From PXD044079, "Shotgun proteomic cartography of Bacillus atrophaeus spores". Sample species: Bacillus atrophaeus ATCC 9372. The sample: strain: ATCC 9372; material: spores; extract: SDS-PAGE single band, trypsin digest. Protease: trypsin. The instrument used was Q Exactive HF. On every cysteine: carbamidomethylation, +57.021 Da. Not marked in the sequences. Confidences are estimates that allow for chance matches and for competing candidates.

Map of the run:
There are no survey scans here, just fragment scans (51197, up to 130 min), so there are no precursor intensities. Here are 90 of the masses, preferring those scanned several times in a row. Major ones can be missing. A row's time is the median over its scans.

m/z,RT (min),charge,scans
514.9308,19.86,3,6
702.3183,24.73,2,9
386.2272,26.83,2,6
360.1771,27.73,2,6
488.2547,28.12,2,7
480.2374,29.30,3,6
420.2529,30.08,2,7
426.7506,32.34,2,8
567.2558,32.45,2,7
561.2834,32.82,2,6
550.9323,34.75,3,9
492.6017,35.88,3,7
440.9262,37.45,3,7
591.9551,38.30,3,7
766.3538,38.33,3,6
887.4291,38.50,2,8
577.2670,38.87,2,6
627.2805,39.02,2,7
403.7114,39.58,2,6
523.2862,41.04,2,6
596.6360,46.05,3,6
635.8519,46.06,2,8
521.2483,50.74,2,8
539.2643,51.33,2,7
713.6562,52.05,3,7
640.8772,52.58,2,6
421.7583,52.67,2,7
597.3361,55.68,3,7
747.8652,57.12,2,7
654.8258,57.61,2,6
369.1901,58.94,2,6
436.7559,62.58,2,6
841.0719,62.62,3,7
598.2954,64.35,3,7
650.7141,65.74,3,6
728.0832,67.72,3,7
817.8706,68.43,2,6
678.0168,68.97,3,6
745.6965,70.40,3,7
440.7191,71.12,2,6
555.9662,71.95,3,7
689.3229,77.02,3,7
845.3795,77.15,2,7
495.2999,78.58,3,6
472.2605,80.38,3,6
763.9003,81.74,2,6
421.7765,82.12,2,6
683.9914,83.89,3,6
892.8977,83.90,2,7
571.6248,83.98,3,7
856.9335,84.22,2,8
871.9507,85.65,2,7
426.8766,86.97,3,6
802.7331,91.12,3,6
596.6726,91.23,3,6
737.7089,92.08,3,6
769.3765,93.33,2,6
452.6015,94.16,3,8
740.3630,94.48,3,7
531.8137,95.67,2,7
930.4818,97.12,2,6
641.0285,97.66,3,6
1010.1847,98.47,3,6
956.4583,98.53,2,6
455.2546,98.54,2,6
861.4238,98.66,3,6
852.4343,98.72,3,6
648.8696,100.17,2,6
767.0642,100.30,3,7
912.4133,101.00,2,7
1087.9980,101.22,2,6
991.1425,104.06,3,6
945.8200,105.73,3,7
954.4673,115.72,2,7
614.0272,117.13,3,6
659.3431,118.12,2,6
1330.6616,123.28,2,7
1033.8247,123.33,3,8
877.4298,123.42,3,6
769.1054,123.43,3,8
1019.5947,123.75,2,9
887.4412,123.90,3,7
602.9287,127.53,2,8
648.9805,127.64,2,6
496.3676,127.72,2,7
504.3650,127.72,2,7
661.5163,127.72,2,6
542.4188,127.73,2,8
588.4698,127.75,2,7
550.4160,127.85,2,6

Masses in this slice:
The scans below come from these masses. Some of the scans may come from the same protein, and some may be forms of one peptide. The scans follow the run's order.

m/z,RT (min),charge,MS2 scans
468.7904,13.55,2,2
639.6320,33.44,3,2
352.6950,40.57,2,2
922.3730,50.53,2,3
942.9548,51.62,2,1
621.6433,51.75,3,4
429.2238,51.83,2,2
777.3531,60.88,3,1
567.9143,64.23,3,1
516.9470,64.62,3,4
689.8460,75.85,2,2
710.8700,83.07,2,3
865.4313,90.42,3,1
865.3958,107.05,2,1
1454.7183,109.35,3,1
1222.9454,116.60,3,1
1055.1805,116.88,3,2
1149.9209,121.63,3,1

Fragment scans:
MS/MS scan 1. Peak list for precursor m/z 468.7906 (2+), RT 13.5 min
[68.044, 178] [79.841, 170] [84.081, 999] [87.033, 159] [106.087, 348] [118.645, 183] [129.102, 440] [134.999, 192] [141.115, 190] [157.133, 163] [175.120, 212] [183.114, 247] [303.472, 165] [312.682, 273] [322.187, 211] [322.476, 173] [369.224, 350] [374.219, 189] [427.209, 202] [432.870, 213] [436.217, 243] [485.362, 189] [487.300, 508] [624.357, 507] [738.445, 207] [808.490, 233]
Likeliest peptide: KALHIQAR
Probability: 99%
Protein: FMN dependent NADH:quinone oxidoreductase (azoR, A0ABM5M1B0)
Interpreted peaks:
175.120 y(1)
374.219 y(3)
487.300 y(4)
624.357 y(5)
312.682 y(5)^2+
369.224 y(6)^2+
808.490 y(7)
183.114 b(2)-NH3
322.187 internal-ALH
84.081 K-NH3 immonium

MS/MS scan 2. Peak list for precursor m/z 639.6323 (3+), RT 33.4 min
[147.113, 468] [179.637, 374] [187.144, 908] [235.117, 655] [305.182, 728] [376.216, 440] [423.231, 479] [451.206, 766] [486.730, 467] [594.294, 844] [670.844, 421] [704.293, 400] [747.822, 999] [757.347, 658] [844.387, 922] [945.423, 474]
Likeliest peptide: ITAHPHDEATSYSMATGK
Probability: 99%
Protein: FMN dependent NADH:quinone oxidoreductase (azoR, A0ABM5M1B0)
Interpreted peaks:
147.113 y(1)
305.182 y(3)
376.216 y(4)
594.294 y(6)
757.347 y(7)
844.387 y(8)
945.423 y(9)
747.822 y(14)^2+
423.231 b(4)
451.206 b(8)^2+
486.730 b(9)^2+
187.144 a(2)
235.117 internal-HP

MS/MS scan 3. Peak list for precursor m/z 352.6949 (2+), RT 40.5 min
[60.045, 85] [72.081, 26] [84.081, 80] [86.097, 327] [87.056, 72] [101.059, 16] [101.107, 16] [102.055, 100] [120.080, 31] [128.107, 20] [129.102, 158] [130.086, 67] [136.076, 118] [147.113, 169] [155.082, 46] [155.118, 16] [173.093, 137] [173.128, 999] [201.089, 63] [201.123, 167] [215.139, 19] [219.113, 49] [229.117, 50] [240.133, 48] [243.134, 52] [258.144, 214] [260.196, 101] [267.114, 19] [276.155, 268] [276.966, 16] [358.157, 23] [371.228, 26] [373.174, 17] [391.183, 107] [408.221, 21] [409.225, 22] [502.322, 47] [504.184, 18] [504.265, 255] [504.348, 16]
Likeliest peptide: no confident match

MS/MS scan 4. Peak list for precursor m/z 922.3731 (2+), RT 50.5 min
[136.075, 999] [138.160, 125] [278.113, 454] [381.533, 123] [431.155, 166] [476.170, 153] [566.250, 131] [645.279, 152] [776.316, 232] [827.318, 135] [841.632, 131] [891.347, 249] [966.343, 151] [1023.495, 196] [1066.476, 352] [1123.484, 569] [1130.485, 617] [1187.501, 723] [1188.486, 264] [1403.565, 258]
Likeliest peptide: GGYYSEGPAADMEM[Oxidation]GHR
Probability: 80%
Also possible: GGYYSEGPAADM[Oxidation]EMGHR (prob. 10%)
The site of the modification is ambiguous.
Protein: FMN dependent NADH:quinone oxidoreductase (azoR, A0ABM5M1B0)
Interpreted peaks for the first candidate:
645.279 y(5)
776.316 y(6)
891.347 y(7)
1130.485 y(10)
1187.501 y(11)
1403.565 y(13)
278.113 b(3)
1066.476 y(10)-CH4SO
136.075 Y immonium

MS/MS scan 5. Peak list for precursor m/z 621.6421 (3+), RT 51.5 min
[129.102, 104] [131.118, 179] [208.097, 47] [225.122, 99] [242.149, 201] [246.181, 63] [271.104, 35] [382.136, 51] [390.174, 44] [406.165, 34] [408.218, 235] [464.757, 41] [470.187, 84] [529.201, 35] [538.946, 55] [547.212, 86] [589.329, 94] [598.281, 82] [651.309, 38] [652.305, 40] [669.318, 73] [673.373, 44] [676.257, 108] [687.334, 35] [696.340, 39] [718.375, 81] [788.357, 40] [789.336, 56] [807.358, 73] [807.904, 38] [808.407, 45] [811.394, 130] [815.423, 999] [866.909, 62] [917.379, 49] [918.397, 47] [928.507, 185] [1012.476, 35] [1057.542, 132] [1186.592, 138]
Likeliest peptide: LQSGSGFEELPENEKAK
Probability: 90%
Protein: FMN dependent NADH:quinone oxidoreductase (azoR, A0ABM5M1B0)
Interpreted peaks:
589.329 y(5)
718.375 y(6)
815.423 y(7)
408.218 y(7)^2+
928.507 y(8)
464.757 y(8)^2+
1057.542 y(9)
1186.592 y(10)
811.394 y(15)^2+
242.149 b(2)
129.102 y(1)-H2O
687.334 y(12)-NH3^2+
866.909 y(16)-NH3^2+
225.122 b(2)-NH3
788.357 b(8)-H2O
789.336 b(8)-NH3
470.187 internal-PENE
598.281 internal-PENEK
669.318 internal-PENEKA

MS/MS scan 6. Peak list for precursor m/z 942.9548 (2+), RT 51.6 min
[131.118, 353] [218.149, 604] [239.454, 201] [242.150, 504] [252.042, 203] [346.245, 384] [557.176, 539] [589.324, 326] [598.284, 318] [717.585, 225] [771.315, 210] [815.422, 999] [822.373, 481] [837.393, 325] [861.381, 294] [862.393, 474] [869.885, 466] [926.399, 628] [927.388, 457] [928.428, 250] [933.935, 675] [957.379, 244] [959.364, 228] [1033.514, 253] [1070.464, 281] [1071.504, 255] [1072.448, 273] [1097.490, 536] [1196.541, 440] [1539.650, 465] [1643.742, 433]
Likeliest peptide: LQSGSGFEELPENEKAK and a sodium ion in place of a proton (+21.982 Da), position not fixed by the fragments
Probability: 40%
Protein: FMN dependent NADH:quinone oxidoreductase (azoR, A0ABM5M1B0), if the peptide is right
Interpreted peaks:
218.149 y(2)
346.245 y(3)
589.324 y(5)
815.422 y(7)
1643.742 y(15)
822.373 y(15)^2+
242.150 b(2)
957.379 b(9)
1070.464 b(10)
1539.650 b(14)
869.885 b(16)^2+
861.381 b(16)-NH3^2+
933.935 parent-H2O^2+

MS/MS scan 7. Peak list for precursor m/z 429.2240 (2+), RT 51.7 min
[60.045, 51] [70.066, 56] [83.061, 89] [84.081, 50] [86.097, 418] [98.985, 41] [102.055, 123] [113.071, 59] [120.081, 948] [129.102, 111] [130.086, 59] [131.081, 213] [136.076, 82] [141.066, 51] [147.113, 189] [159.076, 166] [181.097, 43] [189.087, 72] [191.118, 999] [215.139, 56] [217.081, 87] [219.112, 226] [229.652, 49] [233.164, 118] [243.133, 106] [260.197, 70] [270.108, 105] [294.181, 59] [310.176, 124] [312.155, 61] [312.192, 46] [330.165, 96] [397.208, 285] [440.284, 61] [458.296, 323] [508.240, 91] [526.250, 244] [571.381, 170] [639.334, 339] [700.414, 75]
Likeliest peptide: AFIESYK
Probability: 99%
Protein: FMN dependent NADH:quinone oxidoreductase (azoR, A0ABM5M1B0)
Interpreted peaks:
147.113 y(1)
310.176 y(2)
397.208 y(3)
526.250 y(4)
639.334 y(5)
219.112 b(2)
129.102 y(1)-H2O
130.086 y(1)-NH3
508.240 y(4)-H2O
191.118 a(2)
189.087 internal-ES-CO
215.139 internal-IE-CO
217.081 internal-ES
243.133 internal-IE
312.155 internal-IES-H2O
330.165 internal-IES
60.045 S immonium
84.081 K-NH3 immonium
86.097 L/I immonium
102.055 E immonium
120.081 F immonium
136.076 Y immonium

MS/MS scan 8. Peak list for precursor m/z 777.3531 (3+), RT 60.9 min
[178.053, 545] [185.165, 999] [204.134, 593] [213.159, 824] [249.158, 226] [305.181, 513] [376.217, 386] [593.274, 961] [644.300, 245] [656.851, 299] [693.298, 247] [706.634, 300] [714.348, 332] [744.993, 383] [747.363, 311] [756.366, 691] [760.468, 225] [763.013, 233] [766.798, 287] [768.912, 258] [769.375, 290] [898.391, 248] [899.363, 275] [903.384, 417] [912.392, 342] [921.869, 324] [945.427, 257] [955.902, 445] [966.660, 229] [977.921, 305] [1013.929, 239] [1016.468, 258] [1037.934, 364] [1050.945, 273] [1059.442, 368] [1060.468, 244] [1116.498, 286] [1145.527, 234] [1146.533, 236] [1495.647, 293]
Relative to scan 2, this peptide measures about 413.16 Da heavier. The peaks in common include that scan's y(3) and y(9). Moved by the same mass, divided by the ion's charge: that scan's b(9)^2+ to 693.298 (b(12)^2+ here).
Likeliest peptide: VLYITAHPHDEATSYSMATGK + a calcium ion in place of two protons (+37.947 Da) (site open)
Probability: 90%
Protein: FMN dependent NADH:quinone oxidoreductase (azoR, A0ABM5M1B0)
Interpreted peaks:
204.134 y(2)
305.181 y(3)
945.427 y(9)
1016.468 y(10)
1145.527 y(11)
766.798 y(14)^2+
1059.442 y(19)^2+
706.634 y(19)^3+
213.159 b(2)
376.217 b(3)
593.274 b(10)^2+
693.298 b(12)^2+
912.392 b(16)^2+
977.921 b(17)^2+
1050.945 y(19)-NH3^2+
903.384 b(16)-H2O^2+
185.165 a(2)
1146.533 y(11) M+1

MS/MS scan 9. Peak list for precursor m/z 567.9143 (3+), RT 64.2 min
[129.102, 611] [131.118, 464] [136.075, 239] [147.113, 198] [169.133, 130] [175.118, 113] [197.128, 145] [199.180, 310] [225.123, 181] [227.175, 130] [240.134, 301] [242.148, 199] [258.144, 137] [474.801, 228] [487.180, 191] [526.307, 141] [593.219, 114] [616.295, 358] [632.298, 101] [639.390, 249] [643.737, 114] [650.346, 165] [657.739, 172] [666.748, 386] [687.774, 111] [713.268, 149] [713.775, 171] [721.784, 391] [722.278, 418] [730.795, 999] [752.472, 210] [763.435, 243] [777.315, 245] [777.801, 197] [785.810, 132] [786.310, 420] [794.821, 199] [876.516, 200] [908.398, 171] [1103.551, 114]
Likeliest peptide: LQSGSGFEELPENEK plus a calcium ion in place of two protons (+37.947 Da), site not determined
Probability: 40%
Protein: FMN dependent NADH:quinone oxidoreductase (azoR, A0ABM5M1B0), if the peptide is right
Interpreted peaks:
147.113 y(1)
616.295 y(5)
730.795 y(13)^2+
794.821 y(14)^2+
242.148 b(2)
129.102 y(1)-H2O
258.144 y(2)-H2O
721.784 y(13)-H2O^2+
722.278 y(13)-NH3^2+
785.810 y(14)-H2O^2+
786.310 y(14)-NH3^2+
225.123 b(2)-NH3

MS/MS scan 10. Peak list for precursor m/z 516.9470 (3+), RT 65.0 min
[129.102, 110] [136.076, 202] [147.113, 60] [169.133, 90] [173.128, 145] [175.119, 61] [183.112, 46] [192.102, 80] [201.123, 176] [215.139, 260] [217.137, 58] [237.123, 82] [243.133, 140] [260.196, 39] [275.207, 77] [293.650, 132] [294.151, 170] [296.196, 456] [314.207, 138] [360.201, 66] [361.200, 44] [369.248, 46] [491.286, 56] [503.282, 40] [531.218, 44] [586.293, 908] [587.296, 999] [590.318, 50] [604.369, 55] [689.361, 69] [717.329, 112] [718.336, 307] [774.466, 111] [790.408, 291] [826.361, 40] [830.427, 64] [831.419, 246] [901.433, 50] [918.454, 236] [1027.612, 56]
Likeliest peptide: YTEQGPVGLLTDKK
Probability: 90%
Protein: FMN dependent NADH:quinone oxidoreductase (azoR, A0ABM5M1B0)
Interpreted peaks:
147.113 y(1)
275.207 y(2)
491.286 y(4)
604.369 y(5)
774.466 y(7)
1027.612 y(10)
129.102 y(1)-H2O
237.123 a(2)
136.076 Y immonium
Another precursor seems to contribute: LSLMPENAR/2 at m/z 515.77, with y(1) 175.119, b(2) 201.123, b(3) 314.207, y(3) 360.201, y(5) 586.293, y(6) 717.329

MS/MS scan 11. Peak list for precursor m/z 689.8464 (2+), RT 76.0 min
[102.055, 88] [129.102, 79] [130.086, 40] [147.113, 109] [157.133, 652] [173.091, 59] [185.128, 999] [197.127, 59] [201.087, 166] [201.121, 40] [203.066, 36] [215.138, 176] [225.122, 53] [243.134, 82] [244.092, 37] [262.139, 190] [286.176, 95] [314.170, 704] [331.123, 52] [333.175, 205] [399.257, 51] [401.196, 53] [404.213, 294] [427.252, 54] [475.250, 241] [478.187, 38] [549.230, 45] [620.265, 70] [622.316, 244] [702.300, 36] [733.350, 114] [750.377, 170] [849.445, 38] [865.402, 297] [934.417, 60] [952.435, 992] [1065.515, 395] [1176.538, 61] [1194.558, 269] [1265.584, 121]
Likeliest peptide: LAELSDQFAAADK
Probability: 99%
Protein: FMN dependent NADH:quinone oxidoreductase (azoR, A0ABM5M1B0)
Interpreted peaks:
147.113 y(1)
262.139 y(2)
333.175 y(3)
404.213 y(4)
475.250 y(5)
622.316 y(6)
750.377 y(7)
865.402 y(8)
952.435 y(9)
1065.515 y(10)
1194.558 y(11)
1265.584 y(12)
185.128 b(2)
314.170 b(3)
427.252 b(4)
129.102 y(1)-H2O
130.086 y(1)-NH3
733.350 y(7)-NH3
934.417 y(9)-H2O
1176.538 y(11)-H2O
157.133 a(2)
286.176 a(3)
399.257 a(4)
173.091 internal-AE-CO
201.087 internal-AE
201.121 internal-LS
203.066 internal-SD
215.138 internal-EL-CO
225.122 internal-EL-H2O
243.134 internal-EL
244.092 internal-DQ
331.123 internal-SDQ
102.055 E immonium

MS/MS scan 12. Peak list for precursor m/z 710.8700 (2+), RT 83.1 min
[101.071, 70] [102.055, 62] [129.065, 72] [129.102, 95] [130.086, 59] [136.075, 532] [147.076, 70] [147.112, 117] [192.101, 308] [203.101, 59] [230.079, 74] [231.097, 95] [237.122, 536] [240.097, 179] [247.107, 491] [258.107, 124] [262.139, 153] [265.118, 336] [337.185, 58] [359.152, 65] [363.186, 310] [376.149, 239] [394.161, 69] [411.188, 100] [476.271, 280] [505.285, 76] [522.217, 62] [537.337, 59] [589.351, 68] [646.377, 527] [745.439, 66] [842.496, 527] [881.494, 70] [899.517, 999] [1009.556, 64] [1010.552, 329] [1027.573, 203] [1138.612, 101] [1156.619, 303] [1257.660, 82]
Relative to scan 10, the neutral mass is about 128.09 Da lighter. The peaks in common include that scan's y(1). Shifted by that mass: scan 10's y(4) to 363.186 (y(3) here), y(5) to 476.271 (y(4) here), y(7) to 646.377 (y(6) here), y(10) to 899.517 (y(9) here).
Likeliest peptide: YTEQGPVGLLTDK
Probability: 99%
Protein: FMN dependent NADH:quinone oxidoreductase (azoR, A0ABM5M1B0)
Interpreted peaks:
147.112 y(1)
262.139 y(2)
363.186 y(3)
476.271 y(4)
589.351 y(5)
646.377 y(6)
745.439 y(7)
842.496 y(8)
899.517 y(9)
1027.573 y(10)
1156.619 y(11)
1257.660 y(12)
265.118 b(2)
394.161 b(3)
522.217 b(4)
129.102 y(1)-H2O
130.086 y(1)-NH3
1009.556 y(10)-H2O
1010.552 y(10)-NH3
505.285 y(10)-H2O^2+
1138.612 y(11)-H2O
247.107 b(2)-H2O
376.149 b(3)-H2O
237.122 a(2)
203.101 internal-TE-CO
231.097 internal-TE
240.097 internal-EQ-H2O
258.107 internal-EQ
359.152 internal-TEQ
101.071 Q immonium
102.055 E immonium
136.075 Y immonium

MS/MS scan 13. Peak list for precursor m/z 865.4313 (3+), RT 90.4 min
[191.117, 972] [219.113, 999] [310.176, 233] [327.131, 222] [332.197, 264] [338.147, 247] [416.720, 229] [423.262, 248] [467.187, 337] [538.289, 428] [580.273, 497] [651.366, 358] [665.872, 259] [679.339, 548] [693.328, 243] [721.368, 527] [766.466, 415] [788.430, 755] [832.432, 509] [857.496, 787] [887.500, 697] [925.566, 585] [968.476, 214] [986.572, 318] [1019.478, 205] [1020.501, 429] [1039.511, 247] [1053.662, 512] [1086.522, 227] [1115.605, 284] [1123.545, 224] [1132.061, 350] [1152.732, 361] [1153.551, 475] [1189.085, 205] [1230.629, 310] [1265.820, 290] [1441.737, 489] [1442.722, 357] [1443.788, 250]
Likeliest peptide: AFIESYKEANPNDEVVHIDLYK
Probability: 99%
Protein: FMN dependent NADH:quinone oxidoreductase (azoR, A0ABM5M1B0)
Interpreted peaks:
310.176 y(2)
423.262 y(3)
538.289 y(4)
651.366 y(5)
788.430 y(6)
887.500 y(7)
986.572 y(8)
1115.605 y(9)
1230.629 y(10)
1441.737 y(12)
721.368 y(12)^2+
1132.061 y(19)^2+
219.113 b(2)
332.197 b(3)
968.476 b(8)
1039.511 b(9)
1153.551 b(10)
1086.522 b(19)^2+
1123.545 y(19)-NH3^2+
693.328 b(6)-H2O
1020.501 b(18)-NH3^2+
191.117 a(2)
327.131 internal-PND

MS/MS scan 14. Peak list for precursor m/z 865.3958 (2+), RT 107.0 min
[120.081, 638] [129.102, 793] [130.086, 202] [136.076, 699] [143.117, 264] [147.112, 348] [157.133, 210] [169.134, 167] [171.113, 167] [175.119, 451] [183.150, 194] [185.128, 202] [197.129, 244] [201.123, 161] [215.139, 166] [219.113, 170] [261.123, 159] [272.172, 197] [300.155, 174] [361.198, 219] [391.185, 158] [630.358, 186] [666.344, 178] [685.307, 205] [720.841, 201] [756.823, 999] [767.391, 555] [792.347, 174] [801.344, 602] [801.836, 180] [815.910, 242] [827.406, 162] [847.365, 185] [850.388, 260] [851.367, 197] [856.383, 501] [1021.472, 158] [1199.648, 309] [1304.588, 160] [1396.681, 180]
Likeliest peptide: unassigned

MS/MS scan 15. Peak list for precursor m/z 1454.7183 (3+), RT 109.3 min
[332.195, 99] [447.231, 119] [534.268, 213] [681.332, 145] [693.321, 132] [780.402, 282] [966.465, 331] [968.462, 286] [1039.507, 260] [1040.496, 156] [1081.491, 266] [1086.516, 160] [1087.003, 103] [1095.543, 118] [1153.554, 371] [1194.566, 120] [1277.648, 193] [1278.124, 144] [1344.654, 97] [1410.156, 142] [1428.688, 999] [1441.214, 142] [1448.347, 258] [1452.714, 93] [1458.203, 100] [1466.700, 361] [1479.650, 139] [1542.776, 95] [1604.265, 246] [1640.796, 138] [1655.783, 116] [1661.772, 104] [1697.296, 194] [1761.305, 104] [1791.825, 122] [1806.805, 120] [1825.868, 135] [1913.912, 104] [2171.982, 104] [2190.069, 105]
Likeliest peptide: AFIESYKEANPNDEVVHIDLYKEN[Deamidated]IPHIDADVFSGWGK isolated at M+1
Probability: 45%
Also possible: AFIESYKEANPNDEVVHIDLYKENIPHIDADVFSGWGK isolated at M+2 (prob. 45%)
Either deamidation, or the instrument picked a heavier isotope.
Protein: FMN dependent NADH:quinone oxidoreductase (azoR, A0ABM5M1B0)
Interpreted peaks for the first candidate:
447.231 y(4)
534.268 y(5)
681.332 y(6)
780.402 y(7)
966.465 y(9)
1081.491 y(10)
1194.566 y(11)
1428.688 y(13)
1913.912 y(17)
2190.069 y(19)
1095.543 y(19)^2+
1278.124 y(22)^2+
1661.772 y(29)^2+
1697.296 y(30)^2+
1825.868 y(32)^2+
332.195 b(3)
968.462 b(8)
1039.507 b(9)
1153.554 b(10)
1479.650 b(13)
2171.982 b(19)
1086.516 b(19)^2+
1640.796 b(28)^2+
693.321 b(6)-H2O
1344.654 b(23)-NH3^2+
1458.203 b(25)-H2O^2+
1448.347 parent-H2O^3+

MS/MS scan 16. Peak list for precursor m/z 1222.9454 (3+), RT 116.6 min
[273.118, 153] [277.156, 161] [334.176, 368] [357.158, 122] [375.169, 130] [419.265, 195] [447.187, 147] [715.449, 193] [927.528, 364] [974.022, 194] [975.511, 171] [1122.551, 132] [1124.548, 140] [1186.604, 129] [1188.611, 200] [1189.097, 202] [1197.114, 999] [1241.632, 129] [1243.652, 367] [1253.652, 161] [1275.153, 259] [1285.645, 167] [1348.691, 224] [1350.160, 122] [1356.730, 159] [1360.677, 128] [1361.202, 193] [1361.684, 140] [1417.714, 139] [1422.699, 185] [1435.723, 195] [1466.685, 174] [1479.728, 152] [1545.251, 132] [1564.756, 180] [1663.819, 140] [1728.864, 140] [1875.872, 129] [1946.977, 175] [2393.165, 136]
Likeliest peptide: YIGIMMNFFGVPSFDGLIVEGHNAEPDKAQQIK isolated at M+1
Probability: 55%
Also possible: YIGIMMN[Deamidated]FFGVPSFDGLIVEGHNAEPDKAQQIK (prob. 35%)
Either deamidation, or the instrument picked a heavier isotope.
Protein: FMN dependent NADH:quinone oxidoreductase (azoR, A0ABM5M1B0)
Interpreted peaks for the first candidate:
715.449 y(6)
927.528 y(8)
1241.632 y(11)
1435.723 y(13)
1564.756 y(14)
1663.819 y(15)
974.022 y(18)^2+
2393.165 y(22)
1197.114 y(22)^2+
1275.153 y(24)^2+
1348.691 y(25)^2+
277.156 b(2)
334.176 b(3)
1360.677 y(12)-H2O
1361.684 y(12)-NH3
1417.714 y(13)-H2O
1188.611 y(22)-NH3^2+
447.187 internal-PSFD

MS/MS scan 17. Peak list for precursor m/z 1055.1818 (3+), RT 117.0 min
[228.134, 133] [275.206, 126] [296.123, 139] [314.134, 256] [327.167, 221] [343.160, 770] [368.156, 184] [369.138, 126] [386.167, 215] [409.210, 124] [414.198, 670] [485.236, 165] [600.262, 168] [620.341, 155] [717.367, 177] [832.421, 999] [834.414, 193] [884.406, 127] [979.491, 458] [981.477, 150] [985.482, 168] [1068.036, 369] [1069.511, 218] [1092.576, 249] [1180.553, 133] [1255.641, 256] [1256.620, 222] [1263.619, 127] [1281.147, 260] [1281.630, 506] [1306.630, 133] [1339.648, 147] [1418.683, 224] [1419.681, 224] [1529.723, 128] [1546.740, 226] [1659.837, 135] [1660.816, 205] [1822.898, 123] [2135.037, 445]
Likeliest peptide: unassigned

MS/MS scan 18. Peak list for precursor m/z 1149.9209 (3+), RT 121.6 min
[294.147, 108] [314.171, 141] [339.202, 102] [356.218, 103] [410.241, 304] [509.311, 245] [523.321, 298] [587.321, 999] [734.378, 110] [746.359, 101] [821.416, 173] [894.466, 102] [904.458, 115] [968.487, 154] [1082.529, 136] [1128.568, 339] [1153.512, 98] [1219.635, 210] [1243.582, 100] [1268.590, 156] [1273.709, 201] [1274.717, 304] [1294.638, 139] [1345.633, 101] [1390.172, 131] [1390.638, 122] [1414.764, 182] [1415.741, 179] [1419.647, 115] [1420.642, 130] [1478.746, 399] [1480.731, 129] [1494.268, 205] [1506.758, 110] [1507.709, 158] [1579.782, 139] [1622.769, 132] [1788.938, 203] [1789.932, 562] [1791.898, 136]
Likeliest peptide: LAELSDQFAAADKYVFVTPLWNFSFPPVM[Oxidation]K
Probability: 90%
Protein: FMN dependent NADH:quinone oxidoreductase (azoR, A0ABM5M1B0)
Interpreted peaks:
294.147 y(2)
587.321 y(5)
734.378 y(6)
821.416 y(7)
968.487 y(8)
1082.529 y(9)
1268.590 y(10)
1478.746 y(12)
1579.782 y(13)
314.171 b(3)
523.321 y(5)-CH4SO

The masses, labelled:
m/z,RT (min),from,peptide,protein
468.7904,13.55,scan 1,KALHIQAR,azoR
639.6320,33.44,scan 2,ITAHPHDEATSYSMATGK,azoR
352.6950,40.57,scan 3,not assigned,-
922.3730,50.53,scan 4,GGYYSEGPAADMEM[Oxidation]GHR (site uncertain),azoR
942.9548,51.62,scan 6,LQSGSGFEELPENEKAK with a sodium ion in place of a proton (+21.982 Da) (unlocalised) (only a guess),"azoR, if the peptide is right"
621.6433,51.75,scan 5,LQSGSGFEELPENEKAK,azoR
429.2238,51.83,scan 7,AFIESYK,azoR
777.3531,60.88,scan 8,VLYITAHPHDEATSYSMATGK with a calcium ion in place of two protons (+37.947 Da) (unlocalised),azoR
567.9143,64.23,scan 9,"LQSGSGFEELPENEK plus a calcium ion in place of two protons (+37.947 Da), site not determined (only a guess)","azoR, if the peptide is right"
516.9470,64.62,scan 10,YTEQGPVGLLTDKK,azoR
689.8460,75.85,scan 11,LAELSDQFAAADK,azoR
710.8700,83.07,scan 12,YTEQGPVGLLTDK,azoR
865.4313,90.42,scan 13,AFIESYKEANPNDEVVHIDLYK,azoR
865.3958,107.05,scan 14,not assigned,-
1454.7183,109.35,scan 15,AFIESYKEANPNDEVVHIDLYKEN[Deamidated]IPHIDADVFSGWGK isolated at M+1 (uncertain),azoR
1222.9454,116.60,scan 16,YIGIMMNFFGVPSFDGLIVEGHNAEPDKAQQIK isolated at M+1 (uncertain),azoR
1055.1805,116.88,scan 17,not assigned,-
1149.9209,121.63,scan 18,LAELSDQFAAADKYVFVTPLWNFSFPPVM[Oxidation]K,azoR

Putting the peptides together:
- Scans 1, 2, 4, 5, 7, 8, 10, 11, 12, 13, 15, 16 and 18: 13 peptides of FMN dependent NADH:quinone oxidoreductase (azoR, A0ABM5M1B0). These scans cover residues 4-79, 83-112 and 127-197 of its 211 residues. Scans 6 and 9 may belong here too.